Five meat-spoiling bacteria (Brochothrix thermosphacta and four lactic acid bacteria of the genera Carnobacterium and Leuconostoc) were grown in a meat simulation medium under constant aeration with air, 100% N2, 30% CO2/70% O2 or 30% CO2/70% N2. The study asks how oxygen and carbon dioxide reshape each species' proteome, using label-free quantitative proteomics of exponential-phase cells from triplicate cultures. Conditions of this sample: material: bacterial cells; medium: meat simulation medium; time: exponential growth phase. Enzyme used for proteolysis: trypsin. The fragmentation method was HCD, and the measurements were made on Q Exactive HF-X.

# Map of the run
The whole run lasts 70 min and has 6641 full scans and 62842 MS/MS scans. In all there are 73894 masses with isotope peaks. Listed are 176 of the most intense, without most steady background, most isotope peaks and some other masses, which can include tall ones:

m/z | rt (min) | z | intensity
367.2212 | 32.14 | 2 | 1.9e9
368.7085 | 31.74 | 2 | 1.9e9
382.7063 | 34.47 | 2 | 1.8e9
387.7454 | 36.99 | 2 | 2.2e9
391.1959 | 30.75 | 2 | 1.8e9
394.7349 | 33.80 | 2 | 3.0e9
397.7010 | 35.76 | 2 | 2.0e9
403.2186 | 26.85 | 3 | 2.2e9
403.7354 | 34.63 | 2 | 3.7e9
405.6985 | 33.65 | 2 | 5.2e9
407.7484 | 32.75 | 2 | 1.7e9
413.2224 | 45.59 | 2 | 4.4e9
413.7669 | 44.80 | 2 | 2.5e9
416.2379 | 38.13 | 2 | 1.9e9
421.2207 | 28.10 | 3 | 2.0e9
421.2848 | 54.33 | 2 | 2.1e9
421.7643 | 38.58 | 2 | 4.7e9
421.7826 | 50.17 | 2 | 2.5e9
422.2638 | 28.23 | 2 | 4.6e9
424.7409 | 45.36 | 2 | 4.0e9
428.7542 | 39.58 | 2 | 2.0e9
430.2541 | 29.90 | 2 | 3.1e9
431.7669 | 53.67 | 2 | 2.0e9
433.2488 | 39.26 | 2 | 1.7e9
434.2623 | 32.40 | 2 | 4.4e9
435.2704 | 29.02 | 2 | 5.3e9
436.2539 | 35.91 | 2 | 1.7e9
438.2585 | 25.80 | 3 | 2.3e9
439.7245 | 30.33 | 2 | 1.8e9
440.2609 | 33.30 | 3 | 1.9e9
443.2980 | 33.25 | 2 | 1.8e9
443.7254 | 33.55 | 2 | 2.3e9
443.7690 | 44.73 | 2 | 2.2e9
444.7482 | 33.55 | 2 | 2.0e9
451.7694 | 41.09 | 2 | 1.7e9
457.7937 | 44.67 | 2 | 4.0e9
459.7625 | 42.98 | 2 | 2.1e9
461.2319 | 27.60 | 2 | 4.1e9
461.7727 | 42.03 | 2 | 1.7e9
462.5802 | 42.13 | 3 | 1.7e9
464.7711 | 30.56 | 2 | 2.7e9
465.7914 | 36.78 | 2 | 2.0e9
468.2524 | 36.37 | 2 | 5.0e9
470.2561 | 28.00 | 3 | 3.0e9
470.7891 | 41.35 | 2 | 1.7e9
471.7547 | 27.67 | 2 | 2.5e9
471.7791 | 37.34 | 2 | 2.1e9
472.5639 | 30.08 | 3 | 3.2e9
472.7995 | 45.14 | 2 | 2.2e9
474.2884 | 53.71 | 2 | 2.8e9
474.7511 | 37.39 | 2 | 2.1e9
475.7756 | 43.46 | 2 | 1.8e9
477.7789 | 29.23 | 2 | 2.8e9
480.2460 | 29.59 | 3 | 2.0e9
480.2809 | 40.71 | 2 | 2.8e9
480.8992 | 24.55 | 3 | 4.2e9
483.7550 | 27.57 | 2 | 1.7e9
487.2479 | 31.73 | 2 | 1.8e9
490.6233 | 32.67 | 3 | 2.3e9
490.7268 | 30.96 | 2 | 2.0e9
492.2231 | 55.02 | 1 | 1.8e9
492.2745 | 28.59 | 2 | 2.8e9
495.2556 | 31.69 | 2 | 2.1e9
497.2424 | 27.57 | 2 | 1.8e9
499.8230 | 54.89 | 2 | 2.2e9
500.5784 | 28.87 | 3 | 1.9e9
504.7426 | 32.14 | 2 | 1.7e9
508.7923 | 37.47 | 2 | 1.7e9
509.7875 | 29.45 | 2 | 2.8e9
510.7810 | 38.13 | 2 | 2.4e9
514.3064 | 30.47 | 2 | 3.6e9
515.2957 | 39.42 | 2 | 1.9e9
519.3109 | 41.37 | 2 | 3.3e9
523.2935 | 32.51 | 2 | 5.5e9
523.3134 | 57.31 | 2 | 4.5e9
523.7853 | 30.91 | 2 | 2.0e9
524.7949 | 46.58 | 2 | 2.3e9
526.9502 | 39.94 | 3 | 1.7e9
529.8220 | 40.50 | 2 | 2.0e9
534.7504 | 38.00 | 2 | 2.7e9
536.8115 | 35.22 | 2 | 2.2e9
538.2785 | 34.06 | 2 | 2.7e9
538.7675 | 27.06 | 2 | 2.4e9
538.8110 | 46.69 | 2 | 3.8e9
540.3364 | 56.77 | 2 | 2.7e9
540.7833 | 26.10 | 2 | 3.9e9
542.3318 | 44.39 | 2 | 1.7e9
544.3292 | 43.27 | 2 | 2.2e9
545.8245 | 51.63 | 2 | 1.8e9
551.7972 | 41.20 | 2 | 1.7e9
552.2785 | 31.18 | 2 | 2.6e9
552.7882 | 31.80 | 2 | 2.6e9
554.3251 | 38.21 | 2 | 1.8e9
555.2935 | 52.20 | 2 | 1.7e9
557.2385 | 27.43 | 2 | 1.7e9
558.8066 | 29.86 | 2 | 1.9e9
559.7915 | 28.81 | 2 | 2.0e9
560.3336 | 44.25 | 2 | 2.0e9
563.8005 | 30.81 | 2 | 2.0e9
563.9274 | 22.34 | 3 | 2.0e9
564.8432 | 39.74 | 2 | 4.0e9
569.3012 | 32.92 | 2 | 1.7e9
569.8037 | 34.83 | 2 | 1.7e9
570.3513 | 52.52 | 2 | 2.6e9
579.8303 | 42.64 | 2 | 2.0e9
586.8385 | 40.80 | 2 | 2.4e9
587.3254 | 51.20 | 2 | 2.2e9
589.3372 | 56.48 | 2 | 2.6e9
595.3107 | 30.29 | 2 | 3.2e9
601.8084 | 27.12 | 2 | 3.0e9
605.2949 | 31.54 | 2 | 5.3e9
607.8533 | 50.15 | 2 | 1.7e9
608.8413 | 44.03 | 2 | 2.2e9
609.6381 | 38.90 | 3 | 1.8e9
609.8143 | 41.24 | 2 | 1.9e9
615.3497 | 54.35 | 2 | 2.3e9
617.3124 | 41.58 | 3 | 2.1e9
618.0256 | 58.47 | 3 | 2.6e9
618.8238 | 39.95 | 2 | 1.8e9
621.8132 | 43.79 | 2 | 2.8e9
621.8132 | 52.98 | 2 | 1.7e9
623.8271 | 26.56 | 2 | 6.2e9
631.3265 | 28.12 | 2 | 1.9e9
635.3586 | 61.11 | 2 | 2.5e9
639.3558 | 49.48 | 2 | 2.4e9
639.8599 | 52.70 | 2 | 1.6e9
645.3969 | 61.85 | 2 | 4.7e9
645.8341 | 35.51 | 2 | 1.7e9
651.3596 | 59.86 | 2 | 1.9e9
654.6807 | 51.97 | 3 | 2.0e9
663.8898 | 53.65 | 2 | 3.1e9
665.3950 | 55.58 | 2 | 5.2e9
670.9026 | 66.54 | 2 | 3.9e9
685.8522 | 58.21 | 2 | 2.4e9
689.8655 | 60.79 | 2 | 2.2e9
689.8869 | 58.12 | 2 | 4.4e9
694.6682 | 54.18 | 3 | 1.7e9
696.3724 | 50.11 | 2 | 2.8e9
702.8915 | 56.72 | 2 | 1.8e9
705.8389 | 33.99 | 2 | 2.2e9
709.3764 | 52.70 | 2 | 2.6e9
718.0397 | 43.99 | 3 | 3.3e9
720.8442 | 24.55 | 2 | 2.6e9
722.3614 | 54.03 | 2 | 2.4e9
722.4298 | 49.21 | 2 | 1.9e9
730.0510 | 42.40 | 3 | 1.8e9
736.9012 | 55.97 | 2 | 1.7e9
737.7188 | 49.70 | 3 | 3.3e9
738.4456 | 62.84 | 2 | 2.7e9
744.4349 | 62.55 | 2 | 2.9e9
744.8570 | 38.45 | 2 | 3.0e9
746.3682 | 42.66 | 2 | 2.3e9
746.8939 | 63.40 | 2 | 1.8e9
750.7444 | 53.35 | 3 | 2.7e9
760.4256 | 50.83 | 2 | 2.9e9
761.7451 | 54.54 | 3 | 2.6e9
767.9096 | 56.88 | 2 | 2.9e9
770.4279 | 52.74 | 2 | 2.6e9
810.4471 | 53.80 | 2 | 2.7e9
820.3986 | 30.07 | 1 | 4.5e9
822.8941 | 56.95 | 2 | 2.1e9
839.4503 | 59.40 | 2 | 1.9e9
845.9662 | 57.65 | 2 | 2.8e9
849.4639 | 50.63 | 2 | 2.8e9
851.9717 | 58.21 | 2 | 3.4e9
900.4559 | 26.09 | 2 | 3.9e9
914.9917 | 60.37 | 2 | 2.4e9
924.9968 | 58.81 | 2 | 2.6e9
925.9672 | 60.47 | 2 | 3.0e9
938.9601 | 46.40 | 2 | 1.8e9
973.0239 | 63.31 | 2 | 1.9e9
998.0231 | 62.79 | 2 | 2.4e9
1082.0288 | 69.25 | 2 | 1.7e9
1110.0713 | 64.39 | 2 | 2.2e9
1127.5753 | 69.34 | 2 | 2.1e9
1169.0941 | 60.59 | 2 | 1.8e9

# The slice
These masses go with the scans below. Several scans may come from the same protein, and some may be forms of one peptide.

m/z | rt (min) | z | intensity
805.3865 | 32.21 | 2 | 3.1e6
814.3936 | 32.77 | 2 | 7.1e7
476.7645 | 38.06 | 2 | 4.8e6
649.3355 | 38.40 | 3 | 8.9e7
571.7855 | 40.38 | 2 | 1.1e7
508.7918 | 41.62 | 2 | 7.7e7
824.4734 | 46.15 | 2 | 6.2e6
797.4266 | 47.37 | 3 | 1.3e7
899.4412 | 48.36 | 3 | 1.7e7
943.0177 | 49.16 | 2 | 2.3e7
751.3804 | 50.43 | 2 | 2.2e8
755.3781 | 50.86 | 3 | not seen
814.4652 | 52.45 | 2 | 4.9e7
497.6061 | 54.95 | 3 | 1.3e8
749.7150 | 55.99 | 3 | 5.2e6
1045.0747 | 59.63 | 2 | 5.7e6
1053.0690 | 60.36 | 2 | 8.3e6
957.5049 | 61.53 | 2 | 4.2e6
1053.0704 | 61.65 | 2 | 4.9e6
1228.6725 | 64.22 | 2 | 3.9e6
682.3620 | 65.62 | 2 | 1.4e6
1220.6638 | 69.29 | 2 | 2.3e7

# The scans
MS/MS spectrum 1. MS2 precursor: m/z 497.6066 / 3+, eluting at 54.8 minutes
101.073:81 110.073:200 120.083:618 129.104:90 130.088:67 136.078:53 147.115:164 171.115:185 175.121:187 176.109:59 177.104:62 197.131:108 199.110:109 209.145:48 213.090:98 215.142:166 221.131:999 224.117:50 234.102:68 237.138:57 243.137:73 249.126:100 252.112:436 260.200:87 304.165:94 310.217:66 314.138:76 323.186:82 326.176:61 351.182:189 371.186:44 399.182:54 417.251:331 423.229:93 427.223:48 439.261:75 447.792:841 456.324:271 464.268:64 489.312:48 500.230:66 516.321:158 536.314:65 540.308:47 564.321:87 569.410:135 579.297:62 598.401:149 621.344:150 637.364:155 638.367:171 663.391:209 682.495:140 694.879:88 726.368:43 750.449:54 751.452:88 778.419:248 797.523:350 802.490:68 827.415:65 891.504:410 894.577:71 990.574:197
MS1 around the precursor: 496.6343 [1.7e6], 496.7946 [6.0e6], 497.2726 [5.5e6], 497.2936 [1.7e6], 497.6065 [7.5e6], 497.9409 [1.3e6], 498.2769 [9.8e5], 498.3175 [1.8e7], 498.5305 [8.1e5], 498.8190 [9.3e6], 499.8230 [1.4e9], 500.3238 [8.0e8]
Proposed peptides: {"TFGGHVLDFVIER as its M+1 isotope": "confident, 99%"}
From: Alpha-acetolactate decarboxylase (budA, A0AAW9K7G4)
Labelled peaks: 175.121 y1 +R, 304.165 y2 +E, 417.251 y3 +I, 516.321 y4 +V, 663.391 y5 +F, 778.419 y6 +D, 891.504 y7 +L, 990.574 y8 +V, 564.321 y9(2+) +H, 621.344 y11(2+) +GG, 694.879 y12(2+) +F, 249.126 b2 +TF, 500.230 b5 +GGH, 827.415 b8 +VLD, 221.131 a2, 209.145 int. HV-28, 215.142 int. IE-28, 237.138 int. HV, 243.137 int. IE, 252.112 int. GGH, 351.182 int. GGHV, 399.182 int. FGGH, 110.073 imm H, 120.083 imm F

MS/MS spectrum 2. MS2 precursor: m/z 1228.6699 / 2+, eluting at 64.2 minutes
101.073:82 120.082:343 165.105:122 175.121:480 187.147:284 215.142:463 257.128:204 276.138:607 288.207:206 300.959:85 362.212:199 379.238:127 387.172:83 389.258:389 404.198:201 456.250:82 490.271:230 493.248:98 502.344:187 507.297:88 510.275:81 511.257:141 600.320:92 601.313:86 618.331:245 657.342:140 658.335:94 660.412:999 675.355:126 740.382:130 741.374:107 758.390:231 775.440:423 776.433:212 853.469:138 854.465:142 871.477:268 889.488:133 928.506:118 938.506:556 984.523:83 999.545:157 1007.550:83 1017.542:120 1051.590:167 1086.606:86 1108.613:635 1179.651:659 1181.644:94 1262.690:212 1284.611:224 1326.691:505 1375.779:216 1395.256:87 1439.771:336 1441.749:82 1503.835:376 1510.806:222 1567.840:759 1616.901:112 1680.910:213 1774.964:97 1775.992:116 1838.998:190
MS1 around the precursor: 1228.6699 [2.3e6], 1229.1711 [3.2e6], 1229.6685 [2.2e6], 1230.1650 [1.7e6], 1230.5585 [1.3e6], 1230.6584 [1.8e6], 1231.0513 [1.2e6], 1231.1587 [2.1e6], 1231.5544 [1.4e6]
Proposed peptides: {"TLFQQGTLGALM[Oxidation]AGLYDGTLTIR": "probable, 90%"}
From: Alpha-acetolactate decarboxylase (budA, A0AAW9K7G4)
Labelled peaks: 175.121 y1 +R, 288.207 y2 +I, 389.258 y3 +T, 502.344 y4 +L, 660.412 y6 +GT, 775.440 y7 +D, 938.506 y8 +Y, 1051.590 y9 +L, 1108.613 y10 +G, 1179.651 y11 +A, 1326.691 y12 +M[Oxidation], 1439.771 y13 +L, 1510.806 y14 +A, 1567.840 y15 +G, 1680.910 y16 +L, 1838.998 y18 +GT, 215.142 b2 +TL, 362.212 b3 +F, 490.271 b4 +Q, 618.331 b5 +Q, 675.355 b6 +G, 889.488 b8 +TL, 1017.542 b10 +GA, 1262.690 y12-64, 1375.779 y13-64, 1503.835 y15-64, 600.320 b5-18, 657.342 b6-18, 658.335 b6-17, 758.390 b7-18, 871.477 b8-18, 928.506 b9-18, 999.545 b10-18, 187.147 a2, 257.128 int. QQ, 276.138 int. FQ, 404.198 int. FQQ, 101.073 imm Q, 120.082 imm F

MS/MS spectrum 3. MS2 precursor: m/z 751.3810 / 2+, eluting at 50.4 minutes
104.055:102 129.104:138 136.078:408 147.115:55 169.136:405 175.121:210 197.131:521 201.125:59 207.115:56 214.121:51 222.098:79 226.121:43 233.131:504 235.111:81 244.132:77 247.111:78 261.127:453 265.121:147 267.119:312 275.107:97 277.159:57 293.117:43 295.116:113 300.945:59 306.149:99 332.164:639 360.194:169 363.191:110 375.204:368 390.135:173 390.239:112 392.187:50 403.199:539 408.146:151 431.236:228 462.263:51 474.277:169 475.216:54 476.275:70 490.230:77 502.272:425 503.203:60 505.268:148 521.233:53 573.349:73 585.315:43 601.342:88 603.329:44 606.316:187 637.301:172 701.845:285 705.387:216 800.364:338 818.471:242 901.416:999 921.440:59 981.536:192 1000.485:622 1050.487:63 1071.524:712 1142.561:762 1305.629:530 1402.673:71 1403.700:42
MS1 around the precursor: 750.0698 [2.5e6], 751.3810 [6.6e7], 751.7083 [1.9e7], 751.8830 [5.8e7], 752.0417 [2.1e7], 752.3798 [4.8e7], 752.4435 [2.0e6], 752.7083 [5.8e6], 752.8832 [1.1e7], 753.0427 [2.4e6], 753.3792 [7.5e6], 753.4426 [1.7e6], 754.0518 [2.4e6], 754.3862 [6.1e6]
Proposed peptides: {"VPYAAVTYFDAER": "confident, 99%"}
From: Alpha-acetolactate decarboxylase (budA, A0AAW9K7G4)
Labelled peaks: 175.121 y1 +R, 375.204 y3 +AE, 490.230 y4 +D, 637.301 y5 +F, 800.364 y6 +Y, 901.416 y7 +T, 1000.485 y8 +V, 1071.524 y9 +A, 1142.561 y10 +A, 1305.629 y11 +Y, 1402.673 y12 +P, 701.845 y12(2+), 197.131 b2 +VP, 360.194 b3 +Y, 431.236 b4 +A, 502.272 b5 +A, 601.342 b6 +V, 169.136 a2, 474.277 a5, 573.349 a6, 201.125 int. VT, 207.115 int. YA-28, 233.131 int. PY-28, 235.111 int. YA, 247.111 int. TY-18, 261.127 int. PY, 265.121 int. TY, 306.149 int. YAA, 332.164 int. PYA, 136.078 imm Y

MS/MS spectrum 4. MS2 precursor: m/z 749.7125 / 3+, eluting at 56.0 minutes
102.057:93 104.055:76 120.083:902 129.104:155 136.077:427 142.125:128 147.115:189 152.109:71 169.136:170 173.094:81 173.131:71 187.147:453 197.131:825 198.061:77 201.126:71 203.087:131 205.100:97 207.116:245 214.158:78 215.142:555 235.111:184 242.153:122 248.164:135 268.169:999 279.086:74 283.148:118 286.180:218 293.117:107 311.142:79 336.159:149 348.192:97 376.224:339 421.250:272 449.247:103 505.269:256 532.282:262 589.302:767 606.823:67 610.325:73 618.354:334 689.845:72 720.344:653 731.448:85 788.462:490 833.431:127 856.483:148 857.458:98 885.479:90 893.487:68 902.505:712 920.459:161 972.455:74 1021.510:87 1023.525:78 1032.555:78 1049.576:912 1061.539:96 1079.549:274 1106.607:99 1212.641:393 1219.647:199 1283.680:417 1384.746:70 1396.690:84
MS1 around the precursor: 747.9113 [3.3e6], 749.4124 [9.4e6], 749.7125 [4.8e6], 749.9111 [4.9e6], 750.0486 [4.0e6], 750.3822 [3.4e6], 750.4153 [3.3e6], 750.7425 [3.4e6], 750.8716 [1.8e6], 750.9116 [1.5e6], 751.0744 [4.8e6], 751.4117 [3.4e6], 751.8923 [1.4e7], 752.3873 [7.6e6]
Proposed peptides: {"EISLHIAEGEFTSIMGPSGSGK": "probable, 90%"}
From: ABC transporter ATP-binding protein (RAK27_02260, A0AAW9JYS4)
Labelled peaks: 147.115 y1 +K, 348.192 y4 +GSG, 532.282 y6 +PS, 589.302 y7 +G, 720.344 y8 +M, 833.431 y9 +I, 920.459 y10 +S, 1021.510 y11 +T, 893.487 b8, 1079.549 b10 +GE, 129.104 y1-18, 1061.539 b10-18, 1396.690 b13-18, 102.057 a1, 215.142 a2, 336.159 int. FTS, 104.055 imm M, 120.083 imm F
Likely also present: LTAYFNGLLEGATK, charge 2, m/z 749.41; its peaks: 248.164 y2, 286.180 b3, 376.224 y4, 449.247 b4, 505.269 y5, 618.354 y6, 788.462 y8, 902.505 y9, 1049.576 y10, 1212.641 y11, 1283.680 y12

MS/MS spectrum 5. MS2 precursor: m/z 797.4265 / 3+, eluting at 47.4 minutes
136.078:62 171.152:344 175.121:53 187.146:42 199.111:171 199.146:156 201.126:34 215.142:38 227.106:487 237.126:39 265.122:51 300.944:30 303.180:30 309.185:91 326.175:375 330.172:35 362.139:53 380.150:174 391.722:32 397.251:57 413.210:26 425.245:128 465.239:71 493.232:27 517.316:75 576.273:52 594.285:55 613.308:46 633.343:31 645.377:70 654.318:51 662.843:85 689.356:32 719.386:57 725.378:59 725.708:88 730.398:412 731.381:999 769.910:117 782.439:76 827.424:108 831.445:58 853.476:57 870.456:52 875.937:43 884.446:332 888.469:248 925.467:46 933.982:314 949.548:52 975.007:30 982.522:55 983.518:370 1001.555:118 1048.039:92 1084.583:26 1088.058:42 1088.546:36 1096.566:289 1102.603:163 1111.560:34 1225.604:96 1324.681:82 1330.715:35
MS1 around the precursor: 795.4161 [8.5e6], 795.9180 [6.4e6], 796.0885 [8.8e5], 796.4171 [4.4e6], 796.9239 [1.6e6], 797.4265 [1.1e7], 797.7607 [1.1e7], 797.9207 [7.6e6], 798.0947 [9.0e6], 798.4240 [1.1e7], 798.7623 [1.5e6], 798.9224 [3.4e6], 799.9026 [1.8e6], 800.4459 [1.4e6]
Proposed peptides: {"VVPEVVNDTIVNEEAHQTIQR": "confident, 99%"}
From: Nucleoid occlusion protein (noc, A0AAW9K825)
Labelled peaks: 175.121 y1 +R, 303.180 y2 +Q, 517.316 y4 +TI, 645.377 y5 +Q, 782.439 y6 +H, 391.722 y6(2+), 853.476 y7 +A, 982.522 y8 +E, 1111.560 y9 +E, 1225.604 y10 +N, 613.308 y10(2+), 1324.681 y11 +V, 662.843 y11(2+), 719.386 y12(2+) +I, 769.910 y13(2+) +T, 827.424 y14(2+) +D, 884.446 y15(2+) +N, 933.982 y16(2+) +V, 983.518 y17(2+) +V, 1048.039 y18(2+) +E, 1096.566 y19(2+) +P, 731.381 y19(3+), 199.146 b2 +VV, 425.245 b4 +PE, 875.937 y15-17(2+), 925.467 y16-17(2+), 975.007 y17-17(2+), 1088.058 y19-17(2+), 171.152 a2, 397.251 a4, 187.146 int. TI-28, 199.111 int. PE-28, 215.142 int. TI, 227.106 int. PE, 326.175 int. VPE, 330.172 int. DTI, 654.318 int. PEVVND

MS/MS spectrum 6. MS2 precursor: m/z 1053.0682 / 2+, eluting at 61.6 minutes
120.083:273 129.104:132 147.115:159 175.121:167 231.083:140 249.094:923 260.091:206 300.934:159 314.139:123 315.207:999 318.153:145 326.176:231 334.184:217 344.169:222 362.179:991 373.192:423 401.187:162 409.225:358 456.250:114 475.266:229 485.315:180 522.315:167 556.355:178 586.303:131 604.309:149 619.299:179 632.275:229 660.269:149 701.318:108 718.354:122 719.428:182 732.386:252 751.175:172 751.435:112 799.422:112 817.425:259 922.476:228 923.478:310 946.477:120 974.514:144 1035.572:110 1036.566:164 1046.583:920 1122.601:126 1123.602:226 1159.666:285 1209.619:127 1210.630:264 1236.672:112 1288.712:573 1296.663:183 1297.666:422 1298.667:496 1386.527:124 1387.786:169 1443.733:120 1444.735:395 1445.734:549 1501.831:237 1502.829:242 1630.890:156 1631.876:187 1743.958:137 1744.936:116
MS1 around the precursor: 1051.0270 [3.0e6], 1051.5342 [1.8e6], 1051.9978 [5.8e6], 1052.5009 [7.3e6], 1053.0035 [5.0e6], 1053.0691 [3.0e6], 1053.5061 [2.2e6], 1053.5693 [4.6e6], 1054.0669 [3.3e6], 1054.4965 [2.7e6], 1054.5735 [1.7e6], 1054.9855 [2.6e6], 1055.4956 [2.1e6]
Proposed peptides: {"M[Oxidation]TILENVELPMVYAGIPAK": "confident, 99%"}
From: ABC transporter ATP-binding protein (RAK27_02260, A0AAW9JYS4)
Labelled peaks: 147.115 y1 +K, 315.207 y3 +PA, 485.315 y5 +GI, 556.355 y6 +A, 1046.583 y10, 1159.666 y11 +L, 1288.712 y12 +E, 1387.786 y13 +V, 1501.831 y14 +N, 1743.958 y16 +LE, 249.094 b2 +M[Oxidation]T, 362.179 b3 +I, 475.266 b4 +L, 604.309 b5 +E, 718.354 b6 +N, 817.425 b7 +V, 946.477 b8 +E, 129.104 y1-18, 231.083 b2-18, 344.169 b3-18, 586.303 b5-18, 334.184 a3, 456.250 int. LENV, 619.299 int. PMVYAG, 1502.829 y14 13C

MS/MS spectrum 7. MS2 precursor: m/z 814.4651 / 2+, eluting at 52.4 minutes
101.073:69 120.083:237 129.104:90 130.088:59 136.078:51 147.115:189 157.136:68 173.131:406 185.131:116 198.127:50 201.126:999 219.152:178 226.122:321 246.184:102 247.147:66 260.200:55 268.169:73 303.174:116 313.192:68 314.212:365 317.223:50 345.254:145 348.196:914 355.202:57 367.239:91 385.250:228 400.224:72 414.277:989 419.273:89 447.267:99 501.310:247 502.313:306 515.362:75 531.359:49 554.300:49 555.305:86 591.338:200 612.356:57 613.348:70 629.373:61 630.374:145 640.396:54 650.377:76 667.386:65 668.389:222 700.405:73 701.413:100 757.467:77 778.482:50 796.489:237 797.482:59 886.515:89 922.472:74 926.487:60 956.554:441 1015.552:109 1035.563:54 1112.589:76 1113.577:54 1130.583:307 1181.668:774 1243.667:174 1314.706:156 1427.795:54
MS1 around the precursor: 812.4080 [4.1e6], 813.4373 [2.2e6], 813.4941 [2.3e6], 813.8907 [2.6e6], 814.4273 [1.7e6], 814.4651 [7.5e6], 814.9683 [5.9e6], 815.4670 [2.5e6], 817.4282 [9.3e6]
Proposed peptides: {"SLLALDEENQGIVVK": "probable, 90%"}
From: Nucleoid occlusion protein (noc, A0AAW9K825)
Labelled peaks: 147.115 y1 +K, 246.184 y2 +V, 345.254 y3 +V, 515.362 y5 +GI, 757.467 y7 +NQ, 886.515 y8 +E, 1015.552 y9 +E, 1130.583 y10 +D, 1243.667 y11 +L, 1314.706 y12 +A, 1427.795 y13 +L, 201.126 b2 +SL, 314.212 b3 +L, 385.250 b4 +A, 129.104 y1-18, 130.088 y1-17, 367.239 b4-18, 173.131 a2, 101.073 imm Q

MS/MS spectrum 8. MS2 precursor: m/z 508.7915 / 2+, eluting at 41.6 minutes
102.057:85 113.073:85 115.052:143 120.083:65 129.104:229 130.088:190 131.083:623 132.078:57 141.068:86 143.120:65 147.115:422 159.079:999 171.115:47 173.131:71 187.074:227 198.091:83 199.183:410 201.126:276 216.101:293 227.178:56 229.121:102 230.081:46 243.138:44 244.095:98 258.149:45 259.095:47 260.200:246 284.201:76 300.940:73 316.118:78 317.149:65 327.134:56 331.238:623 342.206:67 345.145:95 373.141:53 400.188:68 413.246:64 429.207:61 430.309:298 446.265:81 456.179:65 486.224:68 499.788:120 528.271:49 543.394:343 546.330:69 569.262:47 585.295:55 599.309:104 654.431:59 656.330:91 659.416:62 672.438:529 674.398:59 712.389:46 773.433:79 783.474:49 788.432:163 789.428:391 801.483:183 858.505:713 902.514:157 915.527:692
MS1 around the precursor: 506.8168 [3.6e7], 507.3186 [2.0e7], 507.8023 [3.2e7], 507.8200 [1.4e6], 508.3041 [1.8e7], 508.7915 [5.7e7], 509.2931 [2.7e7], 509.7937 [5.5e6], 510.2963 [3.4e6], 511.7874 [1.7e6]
Proposed peptides: {"TGGEELVALK": "confident, 99%"}
From: ABC transporter ATP-binding protein (RAK27_02260, A0AAW9JYS4)
Labelled peaks: 147.115 y1 +K, 260.200 y2 +L, 331.238 y3 +A, 430.309 y4 +V, 543.394 y5 +L, 672.438 y6 +E, 801.483 y7 +E, 858.505 y8 +G, 915.527 y9 +G, 159.079 b2 +TG, 216.101 b3 +G, 345.145 b4 +E, 129.104 y1-18, 130.088 y1-17, 654.431 y6-18, 783.474 y7-18, 141.068 b2-18, 198.091 b3-18, 327.134 b4-18, 456.179 b5-18, 569.262 b6-18, 131.083 a2, 317.149 a4, 499.788 p-18(2+), 115.052 int. GG, 143.120 int. VA-28, 171.115 int. VA, 187.074 int. GE, 243.138 int. EL, 244.095 int. GGE, 259.095 int. EE, 284.201 int. LVA, 316.118 int. GEE, 342.206 int. ELV, 373.141 int. GGEE, 413.246 int. ELVA, 429.207 int. GEEL, 102.057 imm E

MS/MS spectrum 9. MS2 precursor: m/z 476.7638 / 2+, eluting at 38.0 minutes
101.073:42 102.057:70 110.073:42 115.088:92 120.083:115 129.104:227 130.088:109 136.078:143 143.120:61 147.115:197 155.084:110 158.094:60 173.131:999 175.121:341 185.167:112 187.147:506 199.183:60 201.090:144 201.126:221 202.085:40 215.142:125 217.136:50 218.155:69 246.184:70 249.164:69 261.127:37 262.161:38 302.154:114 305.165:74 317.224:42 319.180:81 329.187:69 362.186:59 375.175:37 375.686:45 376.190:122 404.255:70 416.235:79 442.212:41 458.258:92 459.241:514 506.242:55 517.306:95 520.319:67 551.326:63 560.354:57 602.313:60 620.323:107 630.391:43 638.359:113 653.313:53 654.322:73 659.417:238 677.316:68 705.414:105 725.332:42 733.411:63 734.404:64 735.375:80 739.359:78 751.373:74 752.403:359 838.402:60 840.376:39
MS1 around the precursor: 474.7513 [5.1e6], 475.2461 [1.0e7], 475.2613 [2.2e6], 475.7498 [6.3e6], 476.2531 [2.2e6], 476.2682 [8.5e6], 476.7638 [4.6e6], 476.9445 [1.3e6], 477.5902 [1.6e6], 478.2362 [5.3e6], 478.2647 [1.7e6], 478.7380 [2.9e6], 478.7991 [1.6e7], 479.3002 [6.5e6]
Proposed peptides: {"SLNSFSAVK": "confident, 99%"}
From: Alpha-acetolactate decarboxylase (budA, A0AAW9K7G4)
Labelled peaks: 147.115 y1 +K, 246.184 y2 +V, 317.224 y3 +A, 404.255 y4 +S, 551.326 y5 +F, 638.359 y6 +S, 752.403 y7 +N, 201.126 b2 +SL, 129.104 y1-18, 130.088 y1-17, 735.375 y7-17, 173.131 a2, 120.083 imm F

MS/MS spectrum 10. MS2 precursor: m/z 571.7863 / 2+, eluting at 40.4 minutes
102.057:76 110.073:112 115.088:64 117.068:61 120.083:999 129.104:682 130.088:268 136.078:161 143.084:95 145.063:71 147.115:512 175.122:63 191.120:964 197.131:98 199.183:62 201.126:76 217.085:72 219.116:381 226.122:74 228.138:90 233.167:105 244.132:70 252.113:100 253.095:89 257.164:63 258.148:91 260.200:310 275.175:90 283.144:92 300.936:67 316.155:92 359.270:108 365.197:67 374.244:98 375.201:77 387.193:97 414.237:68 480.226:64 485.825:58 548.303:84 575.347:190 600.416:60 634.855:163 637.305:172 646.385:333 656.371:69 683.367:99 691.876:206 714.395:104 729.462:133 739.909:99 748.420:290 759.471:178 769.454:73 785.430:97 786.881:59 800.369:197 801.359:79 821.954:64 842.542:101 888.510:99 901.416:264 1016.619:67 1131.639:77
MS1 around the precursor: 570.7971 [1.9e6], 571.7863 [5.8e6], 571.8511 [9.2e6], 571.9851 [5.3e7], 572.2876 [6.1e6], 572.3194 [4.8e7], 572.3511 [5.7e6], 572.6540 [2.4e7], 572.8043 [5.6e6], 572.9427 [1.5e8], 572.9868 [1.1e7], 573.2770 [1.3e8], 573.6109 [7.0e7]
Compared with scan 3, the neutral mass is about 359.19 Da lighter. Recurring here: scan 3's y1, y3, y5, y6 and y7. Moved by the same mass: that scan's b5 to 143.084 (b2 here).
Proposed peptides: {"AAVTYFDAER": "probable, 90%"}
From: Alpha-acetolactate decarboxylase (budA, A0AAW9K7G4)
Labelled peaks: 175.122 y1 +R, 375.201 y3 +AE, 637.305 y5 +FD, 800.369 y6 +Y, 901.416 y7 +T, 143.084 b2 +AA, 115.088 a2, 102.057 imm E, 120.083 imm F, 136.078 imm Y

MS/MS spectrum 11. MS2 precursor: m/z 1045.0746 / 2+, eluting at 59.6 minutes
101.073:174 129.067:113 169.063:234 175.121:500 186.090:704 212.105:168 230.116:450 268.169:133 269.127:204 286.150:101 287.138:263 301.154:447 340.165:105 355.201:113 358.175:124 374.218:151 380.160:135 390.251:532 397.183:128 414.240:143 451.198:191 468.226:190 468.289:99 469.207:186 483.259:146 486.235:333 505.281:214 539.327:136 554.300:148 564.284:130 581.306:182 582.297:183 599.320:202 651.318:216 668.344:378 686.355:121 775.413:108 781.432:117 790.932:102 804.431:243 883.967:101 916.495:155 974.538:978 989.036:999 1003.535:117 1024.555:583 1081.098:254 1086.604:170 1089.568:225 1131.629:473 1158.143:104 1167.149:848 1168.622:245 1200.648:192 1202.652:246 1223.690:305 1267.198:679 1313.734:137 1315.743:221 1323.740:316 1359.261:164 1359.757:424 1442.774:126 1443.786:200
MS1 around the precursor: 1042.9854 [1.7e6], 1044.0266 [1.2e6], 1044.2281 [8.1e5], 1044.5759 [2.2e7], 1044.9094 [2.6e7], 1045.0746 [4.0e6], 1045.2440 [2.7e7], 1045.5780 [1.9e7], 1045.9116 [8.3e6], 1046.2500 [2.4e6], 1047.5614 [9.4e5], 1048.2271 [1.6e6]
Proposed peptides: {"AYQGLLELNGITQEALAQR as its M+1 isotope": "probable, 90%"}
From: Nucleoid occlusion protein (noc, A0AAW9K825)
Labelled peaks: 175.121 y1 +R, 374.218 y3 +AQ, 916.495 y8, 1086.604 y10 +GI, 1200.648 y11 +N, 1313.734 y12 +L, 1442.774 y13 +E, 775.413 b7, 101.073 imm Q, 1443.786 y13 13C

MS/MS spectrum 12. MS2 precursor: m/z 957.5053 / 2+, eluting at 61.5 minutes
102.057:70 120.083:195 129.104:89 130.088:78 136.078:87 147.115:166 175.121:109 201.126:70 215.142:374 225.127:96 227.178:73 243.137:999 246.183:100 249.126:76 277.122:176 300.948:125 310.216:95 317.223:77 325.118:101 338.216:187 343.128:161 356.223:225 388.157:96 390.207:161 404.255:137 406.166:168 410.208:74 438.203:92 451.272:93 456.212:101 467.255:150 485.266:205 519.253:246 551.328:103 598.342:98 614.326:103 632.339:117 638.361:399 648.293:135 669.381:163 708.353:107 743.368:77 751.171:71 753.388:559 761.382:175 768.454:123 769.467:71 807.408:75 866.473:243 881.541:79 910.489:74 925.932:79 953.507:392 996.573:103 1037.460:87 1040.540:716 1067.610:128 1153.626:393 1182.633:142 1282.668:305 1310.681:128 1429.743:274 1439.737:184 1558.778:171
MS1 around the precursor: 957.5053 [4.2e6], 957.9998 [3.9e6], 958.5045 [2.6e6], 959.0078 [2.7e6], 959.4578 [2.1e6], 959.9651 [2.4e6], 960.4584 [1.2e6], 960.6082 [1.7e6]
Compared with scan 9, this peptide measures about 961.48 Da heavier. Recurring here: scan 9's y1, y2, y3, y4, y5 and y6.
Proposed peptides: {"ELIEFELSSLN[Deamidated]SFSAVK": "confident, 99%"}
From: Alpha-acetolactate decarboxylase (budA, A0AAW9K7G4)
Labelled peaks: 147.115 y1 +K, 246.183 y2 +V, 317.223 y3 +A, 404.255 y4 +S, 551.328 y5 +F, 638.361 y6 +S, 753.388 y7 +N[Deamidated], 866.473 y8 +L, 953.507 y9 +S, 1040.540 y10 +S, 1153.626 y11 +L, 1282.668 y12 +E, 1429.743 y13 +F, 1558.778 y14 +E, 243.137 b2 +EL, 356.223 b3 +I, 485.266 b4 +E, 632.339 b5 +F, 761.382 b6 +E, 129.104 y1-18, 130.088 y1-17, 225.127 b2-18, 467.255 b4-18, 614.326 b5-18, 743.368 b6-18, 102.057 a1, 215.142 a2, 201.126 int. LS, 227.178 int. LI, 249.126 int. EF-28, 277.122 int. EF, 388.157 int. EFE-18, 390.207 int. IEF, 406.166 int. EFE, 519.253 int. IEFE, 120.083 imm F

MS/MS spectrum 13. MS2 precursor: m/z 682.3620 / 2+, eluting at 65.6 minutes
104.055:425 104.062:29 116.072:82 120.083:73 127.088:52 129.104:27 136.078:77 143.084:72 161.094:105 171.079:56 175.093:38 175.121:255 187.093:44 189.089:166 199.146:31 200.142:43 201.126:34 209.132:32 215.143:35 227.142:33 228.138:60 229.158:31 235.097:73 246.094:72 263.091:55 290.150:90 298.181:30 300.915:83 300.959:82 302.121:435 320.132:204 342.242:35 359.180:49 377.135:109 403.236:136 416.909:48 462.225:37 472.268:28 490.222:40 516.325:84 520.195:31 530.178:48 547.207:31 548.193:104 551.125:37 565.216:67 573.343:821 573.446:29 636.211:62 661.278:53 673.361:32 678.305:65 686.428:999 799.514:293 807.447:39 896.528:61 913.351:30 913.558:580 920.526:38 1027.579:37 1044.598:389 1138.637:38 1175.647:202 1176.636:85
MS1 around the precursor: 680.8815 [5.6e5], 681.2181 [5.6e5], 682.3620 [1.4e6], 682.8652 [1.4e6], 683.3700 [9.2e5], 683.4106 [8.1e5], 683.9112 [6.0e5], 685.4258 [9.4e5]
Proposed peptides: {"STMMNILGLLDR": "probable, 90%"}
From: ABC transporter ATP-binding protein (RAK27_02260, A0AAW9JYS4)
Labelled peaks: 175.121 y1 +R, 290.150 y2 +D, 403.236 y3 +L, 516.325 y4 +L, 573.343 y5 +G, 686.428 y6 +L, 799.514 y7 +I, 913.558 y8 +N, 1044.598 y9 +M, 1175.647 y10 +M, 189.089 b2 +ST, 320.132 b3 +M, 565.216 b5 +MN, 678.305 b6 +I, 896.528 y8-17, 1027.579 y9-17, 171.079 b2-18, 302.121 b3-18, 547.207 b5-18, 548.193 b5-17, 661.278 b6-17, 161.094 a2, 673.361 p-18(2+), 200.142 int. NI-28, 228.138 int. NI, 235.097 int. MM-28, 246.094 int. MN, 263.091 int. MM, 359.180 int. MNI, 377.135 int. MMN, 472.268 int. MNIL, 490.222 int. MMNI, 104.055 imm M

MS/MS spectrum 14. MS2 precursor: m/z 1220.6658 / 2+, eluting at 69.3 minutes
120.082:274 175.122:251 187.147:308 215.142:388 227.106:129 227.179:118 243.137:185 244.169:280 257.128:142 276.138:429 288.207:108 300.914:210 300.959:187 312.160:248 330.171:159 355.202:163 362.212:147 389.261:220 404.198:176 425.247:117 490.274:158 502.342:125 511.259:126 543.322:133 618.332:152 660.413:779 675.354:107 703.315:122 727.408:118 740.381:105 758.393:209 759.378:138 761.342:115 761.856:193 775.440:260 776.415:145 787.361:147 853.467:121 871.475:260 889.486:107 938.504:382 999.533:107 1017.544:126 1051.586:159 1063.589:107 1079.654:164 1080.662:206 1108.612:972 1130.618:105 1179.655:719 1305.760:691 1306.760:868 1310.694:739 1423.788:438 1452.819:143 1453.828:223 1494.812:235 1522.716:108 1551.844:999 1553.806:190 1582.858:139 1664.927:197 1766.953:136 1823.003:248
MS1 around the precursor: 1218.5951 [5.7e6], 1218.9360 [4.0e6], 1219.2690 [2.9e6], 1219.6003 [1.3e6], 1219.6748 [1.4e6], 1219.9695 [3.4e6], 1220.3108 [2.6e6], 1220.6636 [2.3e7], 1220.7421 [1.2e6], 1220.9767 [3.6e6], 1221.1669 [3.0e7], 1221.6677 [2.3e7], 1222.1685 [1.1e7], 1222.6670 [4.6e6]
Relative to scan 2, this peptide measures about 16.01 Da lighter. Shared peaks include scan 2's y3, y4, y6, y7, y8, y9, y10 and y11. Moved by the same mass: scan 2's y12 to 1310.694, y13 to 1423.788, y14 to 1494.812, y15 to 1551.844, y16 to 1664.927.
Proposed peptides: {"TLFQQGTLGALMAGLYDGTLTIR": "confident, 99%"}
From: Alpha-acetolactate decarboxylase (budA, A0AAW9K7G4)
Labelled peaks: 175.122 y1 +R, 288.207 y2 +I, 389.261 y3 +T, 502.342 y4 +L, 660.413 y6 +GT, 775.440 y7 +D, 938.504 y8 +Y, 1051.586 y9 +L, 1108.612 y10 +G, 1179.655 y11 +A, 1310.694 y12 +M, 1423.788 y13 +L, 1494.812 y14 +A, 1551.844 y15 +G, 776.415 y15(2+), 1664.927 y16 +L, 1823.003 y18 +GT, 215.142 b2 +TL, 362.212 b3 +F, 490.274 b4 +Q, 618.332 b5 +Q, 675.354 b6 +G, 889.486 b8 +TL, 1017.544 b10 +GA, 1130.618 b11 +L, 758.393 b7-18, 759.378 b7-17, 871.475 b8-18, 999.533 b10-18, 187.147 a2, 257.128 int. QQ, 276.138 int. FQ, 404.198 int. FQQ, 120.082 imm F

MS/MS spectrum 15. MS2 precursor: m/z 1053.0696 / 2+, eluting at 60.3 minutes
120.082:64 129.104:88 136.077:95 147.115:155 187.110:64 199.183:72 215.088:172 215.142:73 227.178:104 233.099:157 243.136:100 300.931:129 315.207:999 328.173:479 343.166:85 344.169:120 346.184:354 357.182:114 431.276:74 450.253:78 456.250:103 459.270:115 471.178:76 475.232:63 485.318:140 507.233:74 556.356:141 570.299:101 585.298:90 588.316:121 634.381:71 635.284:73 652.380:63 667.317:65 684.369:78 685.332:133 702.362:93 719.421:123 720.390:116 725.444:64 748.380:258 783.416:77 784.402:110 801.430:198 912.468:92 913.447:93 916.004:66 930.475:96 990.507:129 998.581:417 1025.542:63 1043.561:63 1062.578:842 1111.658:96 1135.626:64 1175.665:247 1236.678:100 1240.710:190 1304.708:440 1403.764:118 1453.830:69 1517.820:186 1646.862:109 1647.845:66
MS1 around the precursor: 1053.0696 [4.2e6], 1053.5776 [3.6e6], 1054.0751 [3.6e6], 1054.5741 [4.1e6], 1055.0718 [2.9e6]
The same precursor as scan 6. A modification may sit on another residue here, which would move the fragments between the two sites. The peaks in common include scan 6's y1, y3, y5 and y6.
Proposed peptides: {"MTILENVELPM[Oxidation]VYAGIPAK": "confident, 99%"}
From: ABC transporter ATP-binding protein (RAK27_02260, A0AAW9JYS4)
Labelled peaks: 147.115 y1 +K, 315.207 y3 +PA, 485.318 y5 +GI, 556.356 y6 +A, 719.421 y7 +Y, 1062.578 y10 +PM[Oxidation]V, 1175.665 y11 +L, 1304.708 y12 +E, 1403.764 y13 +V, 1517.820 y14 +N, 1646.862 y15 +E, 233.099 b2 +MT, 346.184 b3 +I, 459.270 b4 +L, 588.316 b5 +E, 702.362 b6 +N, 801.430 b7 +V, 930.475 b8 +E, 1043.561 b9 +L, 129.104 y1-18, 998.581 y10-64, 1240.710 y12-64, 1453.830 y14-64, 215.088 b2-18, 328.173 b3-18, 570.299 b5-18, 685.332 b6-17, 783.416 b7-18, 784.402 b7-17, 912.468 b8-18, 913.447 b8-17, 1025.542 b9-18, 431.276 a4, 199.183 int. IL-28, 215.142 int. TI, 227.178 int. IL, 243.136 int. LE, 343.166 int. ENV, 344.169 int. PM[Oxidation]V, 357.182 int. LEN, 456.250 int. LENV, 507.233 int. PM[Oxidation]VY, 136.077 imm Y

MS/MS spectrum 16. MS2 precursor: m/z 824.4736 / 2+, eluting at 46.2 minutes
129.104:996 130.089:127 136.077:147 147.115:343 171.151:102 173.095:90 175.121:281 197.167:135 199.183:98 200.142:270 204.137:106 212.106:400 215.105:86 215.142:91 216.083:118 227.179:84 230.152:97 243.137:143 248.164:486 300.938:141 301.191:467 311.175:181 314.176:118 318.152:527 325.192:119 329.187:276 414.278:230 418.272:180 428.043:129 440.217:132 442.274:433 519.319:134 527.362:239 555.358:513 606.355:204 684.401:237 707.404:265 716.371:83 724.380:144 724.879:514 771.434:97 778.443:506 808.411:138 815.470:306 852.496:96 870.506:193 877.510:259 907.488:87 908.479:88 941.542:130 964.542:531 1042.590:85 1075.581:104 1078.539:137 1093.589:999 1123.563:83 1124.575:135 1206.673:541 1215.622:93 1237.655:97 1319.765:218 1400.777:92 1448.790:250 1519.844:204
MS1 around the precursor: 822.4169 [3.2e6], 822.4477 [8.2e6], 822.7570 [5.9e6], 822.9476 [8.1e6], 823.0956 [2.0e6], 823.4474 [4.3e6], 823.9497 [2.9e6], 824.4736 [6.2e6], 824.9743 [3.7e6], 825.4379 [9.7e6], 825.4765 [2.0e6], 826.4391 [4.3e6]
Proposed peptides: {"KATIFLTDTPAQITK": "likely, 75%", "KEALTSKPAYKAANR": "unlikely, 5%"}
From: Tryptophan--tRNA ligase (trpS, A0A1D2LWH5, Brochothrix thermosphacta), if the peptide is right
Labelled peaks, taking the likeliest candidate: 147.115 y1 +K, 248.164 y2 +T, 1519.844 y14, 200.142 b2 +KA, 301.191 b3 +T, 414.278 b4 +I, 129.104 y1-18, 130.089 y1-17, 230.152 y2-18, 815.470 p-18(2+)

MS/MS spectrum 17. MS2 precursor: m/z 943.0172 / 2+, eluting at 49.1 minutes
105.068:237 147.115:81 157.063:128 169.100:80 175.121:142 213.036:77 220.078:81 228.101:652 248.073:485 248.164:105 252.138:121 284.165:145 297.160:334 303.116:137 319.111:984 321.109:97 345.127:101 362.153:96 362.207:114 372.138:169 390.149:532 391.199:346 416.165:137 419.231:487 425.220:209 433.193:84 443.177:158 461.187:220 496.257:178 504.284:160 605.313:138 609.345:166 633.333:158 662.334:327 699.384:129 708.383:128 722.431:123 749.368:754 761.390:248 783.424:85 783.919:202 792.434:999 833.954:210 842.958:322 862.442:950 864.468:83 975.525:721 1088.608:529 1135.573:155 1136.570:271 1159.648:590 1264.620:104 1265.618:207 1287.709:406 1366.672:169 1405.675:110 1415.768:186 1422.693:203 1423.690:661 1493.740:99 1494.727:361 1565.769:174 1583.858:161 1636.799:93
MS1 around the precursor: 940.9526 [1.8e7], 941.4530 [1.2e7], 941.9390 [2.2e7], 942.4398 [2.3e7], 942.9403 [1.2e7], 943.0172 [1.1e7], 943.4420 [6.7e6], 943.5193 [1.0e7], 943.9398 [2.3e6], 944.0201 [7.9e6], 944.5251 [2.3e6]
Proposed peptides: {"LSTPAQQALLTQEISER": "confident, 99%"}
From: Nucleoid occlusion protein (noc, A0AAW9K825)
Labelled peaks: 175.121 y1 +R, 391.199 y3 +SE, 504.284 y4 +I, 633.333 y5 +E, 761.390 y6 +Q, 862.442 y7 +T, 975.525 y8 +L, 1088.608 y9 +L, 1159.648 y10 +A, 1287.709 y11 +Q, 1415.768 y12 +Q, 708.383 y12(2+), 1583.858 y14 +PA, 792.434 y14(2+), 842.958 y15(2+) +T, 699.384 y12-18(2+), 783.424 y14-18(2+), 783.919 y14-17(2+), 833.954 y15-18(2+), 284.165 b3-18, 297.160 int. PAQ, 425.220 int. PAQQ, 496.257 int. PAQQA, 609.345 int. PAQQAL
Likely also present: SC[Carbamidomethyl]AAAGTEC[Carbamidomethyl]LISGWGNTK, charge 2, m/z 941.94; its peaks: 147.115 y1, 248.073 b2, 248.164 y2, 319.111 b3, 362.207 y3, 390.149 b4, 419.231 y4, 461.187 b5, 605.313 y5, 662.334 y6, 749.368 y7, 1135.573 y10, 1264.620 y11, 1422.693 y13

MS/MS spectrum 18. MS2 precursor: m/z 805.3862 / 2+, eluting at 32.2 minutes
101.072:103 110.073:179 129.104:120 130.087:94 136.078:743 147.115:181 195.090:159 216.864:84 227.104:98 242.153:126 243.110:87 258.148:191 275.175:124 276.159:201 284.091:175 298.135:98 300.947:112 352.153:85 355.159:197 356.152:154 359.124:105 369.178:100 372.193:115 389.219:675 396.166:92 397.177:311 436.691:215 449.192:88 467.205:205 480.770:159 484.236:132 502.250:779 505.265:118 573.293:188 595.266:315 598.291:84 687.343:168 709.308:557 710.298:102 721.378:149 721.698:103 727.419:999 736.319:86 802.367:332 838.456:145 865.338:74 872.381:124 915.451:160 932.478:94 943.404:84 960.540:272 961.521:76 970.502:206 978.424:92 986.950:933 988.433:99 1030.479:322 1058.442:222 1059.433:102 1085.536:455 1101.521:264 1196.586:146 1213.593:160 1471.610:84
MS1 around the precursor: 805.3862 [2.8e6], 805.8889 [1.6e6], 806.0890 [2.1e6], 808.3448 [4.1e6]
Proposed peptides: {"D[Dehydrated]GEIQDDQPQINQK": "possible, 60%", "DGE[Dehydrated]IQDDQPQINQK": "unlikely, 30%"}
From: ABC transporter ATP-binding protein (RAK27_02260, A0AAW9JYS4)
Labelled peaks, taking the likeliest candidate: 147.115 y1 +K, 275.175 y2 +Q, 389.219 y3 +N, 727.419 y6 +PQI, 970.502 y8 +DQ, 1085.536 y9 +D, 1213.593 y10 +Q, 284.091 b3 +D[Dehydrated]GE, 397.177 b4 +I, 129.104 y1-18, 130.087 y1-17, 258.148 y2-17, 372.193 y3-17, 838.456 y7-17, 598.291 y10-18(2+), 865.338 b8-18, 359.124 int. QDD, 101.072 imm Q

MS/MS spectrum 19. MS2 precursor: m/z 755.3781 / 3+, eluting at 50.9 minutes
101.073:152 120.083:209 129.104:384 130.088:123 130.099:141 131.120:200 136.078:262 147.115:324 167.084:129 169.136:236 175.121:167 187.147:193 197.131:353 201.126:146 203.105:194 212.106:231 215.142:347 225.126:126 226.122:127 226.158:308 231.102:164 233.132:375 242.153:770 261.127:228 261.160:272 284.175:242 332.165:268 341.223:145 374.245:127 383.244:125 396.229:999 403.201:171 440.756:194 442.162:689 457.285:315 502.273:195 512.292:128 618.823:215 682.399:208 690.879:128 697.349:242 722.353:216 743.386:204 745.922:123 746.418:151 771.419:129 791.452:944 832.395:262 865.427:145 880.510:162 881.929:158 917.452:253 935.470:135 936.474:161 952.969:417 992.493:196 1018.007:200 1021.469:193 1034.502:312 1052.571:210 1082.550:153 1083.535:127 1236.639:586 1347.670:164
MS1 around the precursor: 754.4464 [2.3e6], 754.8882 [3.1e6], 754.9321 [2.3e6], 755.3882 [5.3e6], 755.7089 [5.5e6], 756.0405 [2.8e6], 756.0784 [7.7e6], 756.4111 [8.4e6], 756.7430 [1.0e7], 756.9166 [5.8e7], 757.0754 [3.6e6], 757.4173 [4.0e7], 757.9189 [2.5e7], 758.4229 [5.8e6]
Proposed peptides: {"VPYAAVTYFDAERDYEINK": "probable, 90%"}
From: Alpha-acetolactate decarboxylase (budA, A0AAW9K7G4)
Labelled peaks: 147.115 y1 +K, 261.160 y2 +N, 374.245 y3 +I, 832.395 y13(2+), 881.929 y14(2+) +V, 917.452 y15(2+) +A, 952.969 y16(2+) +A, 1034.502 y17(2+) +Y, 722.353 y18(3+) +P, 197.131 b2 +VP, 502.273 b5 +YAA, 129.104 y1-18, 130.088 y1-17, 169.136 a2, 332.165 int. PYA, 403.201 int. PYAA, 120.083 imm F, 136.078 imm Y
Likely also present: LQVTVM[Oxidation]TIQPNDDIGLEVHK, charge 3, m/z 756.07; its peaks: 242.153 b2, 284.175 y2, 341.223 b3, 383.244 y3, 512.292 y4, 682.399 y6, 1236.639 y11

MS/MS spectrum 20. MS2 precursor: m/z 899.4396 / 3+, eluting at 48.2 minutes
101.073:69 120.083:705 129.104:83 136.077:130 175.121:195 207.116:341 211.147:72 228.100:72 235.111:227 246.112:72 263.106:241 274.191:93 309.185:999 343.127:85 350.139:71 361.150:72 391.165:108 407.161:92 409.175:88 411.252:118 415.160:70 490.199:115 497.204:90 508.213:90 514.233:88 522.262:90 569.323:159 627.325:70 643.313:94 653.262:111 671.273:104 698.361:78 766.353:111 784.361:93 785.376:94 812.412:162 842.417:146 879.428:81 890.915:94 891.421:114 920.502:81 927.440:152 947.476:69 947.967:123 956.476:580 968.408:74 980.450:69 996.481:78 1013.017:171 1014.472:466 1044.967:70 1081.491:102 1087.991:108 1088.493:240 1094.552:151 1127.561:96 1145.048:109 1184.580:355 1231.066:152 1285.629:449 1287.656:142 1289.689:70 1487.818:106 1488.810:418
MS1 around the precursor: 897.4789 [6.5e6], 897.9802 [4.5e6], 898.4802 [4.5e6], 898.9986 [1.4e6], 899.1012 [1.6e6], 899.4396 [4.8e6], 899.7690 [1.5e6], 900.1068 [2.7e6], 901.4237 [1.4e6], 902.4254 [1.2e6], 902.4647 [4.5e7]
Proposed peptides: {"FDSGTYILN[Deamidated]GQNVTGLSDNESAHVR as its M+1 isotope": "probable, 90%"}
From: ABC transporter ATP-binding protein (RAK27_02260, A0AAW9JYS4)
Labelled peaks: 175.121 y1 +R, 274.191 y2 +V, 411.252 y3 +H, 569.323 y5 +SA, 698.361 y6 +E, 812.412 y7 +N, 927.440 y8 +D, 1014.472 y9 +S, 1127.561 y10 +L, 1184.580 y11 +G, 1285.629 y12 +T, 643.313 y12(2+), 842.417 y16(2+), 956.476 y18(2+) +LN[Deamidated], 1013.017 y19(2+) +I, 1094.552 y20(2+) +Y, 263.106 b2 +FD, 350.139 b3 +S, 407.161 b4 +G, 508.213 b5 +T, 671.273 b6 +Y, 784.361 b7 +I, 891.421 y17-17(2+), 947.476 y18-18(2+), 947.967 y18-17(2+), 490.199 b5-18, 653.262 b6-18, 766.353 b7-18, 879.428 b8-18, 235.111 a2, 228.100 int. SGT-18, 246.112 int. SGT, 409.175 int. SGTY, 415.160 int. N[Deamidated]GQN, 101.073 imm Q, 120.083 imm F, 136.077 imm Y

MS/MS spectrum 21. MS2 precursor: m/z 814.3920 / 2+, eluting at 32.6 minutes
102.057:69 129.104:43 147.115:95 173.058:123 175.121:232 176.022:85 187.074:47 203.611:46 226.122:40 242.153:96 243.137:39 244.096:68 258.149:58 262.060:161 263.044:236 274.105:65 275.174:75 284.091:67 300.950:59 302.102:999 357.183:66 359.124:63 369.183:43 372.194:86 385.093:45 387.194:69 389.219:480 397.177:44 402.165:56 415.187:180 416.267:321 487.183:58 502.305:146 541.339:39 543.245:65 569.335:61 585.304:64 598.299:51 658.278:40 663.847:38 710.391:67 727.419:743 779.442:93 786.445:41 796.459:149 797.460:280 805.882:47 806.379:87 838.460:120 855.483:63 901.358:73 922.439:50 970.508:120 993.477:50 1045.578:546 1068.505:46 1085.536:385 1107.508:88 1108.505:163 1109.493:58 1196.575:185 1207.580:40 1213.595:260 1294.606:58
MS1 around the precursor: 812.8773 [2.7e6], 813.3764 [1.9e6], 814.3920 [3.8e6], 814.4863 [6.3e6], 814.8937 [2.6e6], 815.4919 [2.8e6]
Proposed peptides: {"DGEIQDDQPQINQK": "confident, 99%"}
From: ABC transporter ATP-binding protein (RAK27_02260, A0AAW9JYS4)
Labelled peaks: 147.115 y1 +K, 275.174 y2 +Q, 389.219 y3 +N, 502.305 y4 +I, 727.419 y6 +PQ, 855.483 y7 +Q, 970.508 y8 +D, 1085.536 y9 +D, 1213.595 y10 +Q, 663.847 y11(2+) +I, 173.058 b2 +DG, 302.102 b3 +E, 415.187 b4 +I, 543.245 b5 +Q, 658.278 b6 +D, 901.358 b8 +DQ, 129.104 y1-18, 258.149 y2-17, 372.194 y3-17, 710.391 y6-17, 838.460 y7-17, 1068.505 y9-17, 1196.575 y10-17, 598.299 y10-18(2+), 284.091 b3-18, 397.177 b4-18, 274.105 a3, 387.194 a4, 805.882 p-17(2+), 187.074 int. GE, 226.122 int. QP, 242.153 int. IQ, 243.137 int. EI, 244.096 int. QD, 357.183 int. IQD, 359.124 int. QDD, 487.183 int. QDDQ, 102.057 imm E, 806.379 p-17(2+) 13C

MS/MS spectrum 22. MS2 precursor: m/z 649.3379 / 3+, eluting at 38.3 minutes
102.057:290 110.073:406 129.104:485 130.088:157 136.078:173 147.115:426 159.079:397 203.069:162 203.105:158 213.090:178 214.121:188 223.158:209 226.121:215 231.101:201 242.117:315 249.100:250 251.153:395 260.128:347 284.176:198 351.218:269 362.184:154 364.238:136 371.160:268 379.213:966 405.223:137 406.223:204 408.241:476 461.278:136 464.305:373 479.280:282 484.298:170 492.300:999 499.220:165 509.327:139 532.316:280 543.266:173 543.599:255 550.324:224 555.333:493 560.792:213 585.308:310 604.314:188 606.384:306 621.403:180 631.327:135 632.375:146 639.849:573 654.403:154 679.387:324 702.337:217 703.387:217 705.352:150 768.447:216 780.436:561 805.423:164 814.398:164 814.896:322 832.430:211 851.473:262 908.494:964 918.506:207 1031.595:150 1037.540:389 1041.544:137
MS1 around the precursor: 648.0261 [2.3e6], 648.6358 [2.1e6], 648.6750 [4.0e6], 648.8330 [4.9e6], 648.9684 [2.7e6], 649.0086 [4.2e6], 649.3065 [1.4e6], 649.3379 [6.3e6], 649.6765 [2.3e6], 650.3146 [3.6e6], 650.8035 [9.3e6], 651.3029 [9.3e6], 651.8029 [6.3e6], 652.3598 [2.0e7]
Proposed peptides: no peptide assigned

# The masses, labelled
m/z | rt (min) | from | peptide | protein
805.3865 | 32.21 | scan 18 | D[Dehydrated]GEIQDDQPQINQK (site uncertain) | ABC transporter ATP-binding protein (A0AAW9JYS4)
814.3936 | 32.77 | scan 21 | DGEIQDDQPQINQK | ABC transporter ATP-binding protein (A0AAW9JYS4)
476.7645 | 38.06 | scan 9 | SLNSFSAVK | budA
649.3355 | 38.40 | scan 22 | unknown | -
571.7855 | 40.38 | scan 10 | AAVTYFDAER | budA
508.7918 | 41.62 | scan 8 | TGGEELVALK | ABC transporter ATP-binding protein (A0AAW9JYS4)
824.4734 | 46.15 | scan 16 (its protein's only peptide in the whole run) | KATIFLTDTPAQITK (uncertain) | trpS, if the peptide is right (rests on one peptide)
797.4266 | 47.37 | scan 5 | VVPEVVNDTIVNEEAHQTIQR | noc
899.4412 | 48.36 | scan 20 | FDSGTYILN[Deamidated]GQNVTGLSDNESAHVR as its M+1 isotope | ABC transporter ATP-binding protein (A0AAW9JYS4)
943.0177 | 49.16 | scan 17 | LSTPAQQALLTQEISER | noc
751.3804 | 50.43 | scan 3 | VPYAAVTYFDAER | budA
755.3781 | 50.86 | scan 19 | VPYAAVTYFDAERDYEINK | budA
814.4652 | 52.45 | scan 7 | SLLALDEENQGIVVK | noc
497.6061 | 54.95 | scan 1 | TFGGHVLDFVIER as its M+1 isotope | budA
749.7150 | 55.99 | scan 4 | EISLHIAEGEFTSIMGPSGSGK | ABC transporter ATP-binding protein (A0AAW9JYS4)
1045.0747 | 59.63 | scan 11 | AYQGLLELNGITQEALAQR as its M+1 isotope | noc
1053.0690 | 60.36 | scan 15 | MTILENVELPM[Oxidation]VYAGIPAK | ABC transporter ATP-binding protein (A0AAW9JYS4)
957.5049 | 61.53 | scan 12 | ELIEFELSSLN[Deamidated]SFSAVK | budA
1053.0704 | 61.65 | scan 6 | M[Oxidation]TILENVELPMVYAGIPAK | ABC transporter ATP-binding protein (A0AAW9JYS4)
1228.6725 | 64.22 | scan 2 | TLFQQGTLGALM[Oxidation]AGLYDGTLTIR | budA
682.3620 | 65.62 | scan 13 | STMMNILGLLDR | ABC transporter ATP-binding protein (A0AAW9JYS4)
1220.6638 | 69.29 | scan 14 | TLFQQGTLGALMAGLYDGTLTIR | budA

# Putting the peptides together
- Scans 1, 2, 3, 9, 10, 12, 14 and 19: 7 peptides of Alpha-acetolactate decarboxylase (budA, A0AAW9K7G4). These scans cover residues 6-28, 73-91, 100-116 and 185-197 of its 238 residues.
- Scans 4, 6, 8, 13, 15, 18, 20 and 21: 6 peptides of ABC transporter ATP-binding protein (RAK27_02260, A0AAW9JYS4). These scans cover residues 13-81, 98-116 and 215-228 of its 230 residues.
- Scans 5, 7, 11 and 17: 4 peptides of Nucleoid occlusion protein (noc, A0AAW9K825). These scans cover residues 23-43, 145-163, 180-196 and 200-214 of its 302 residues.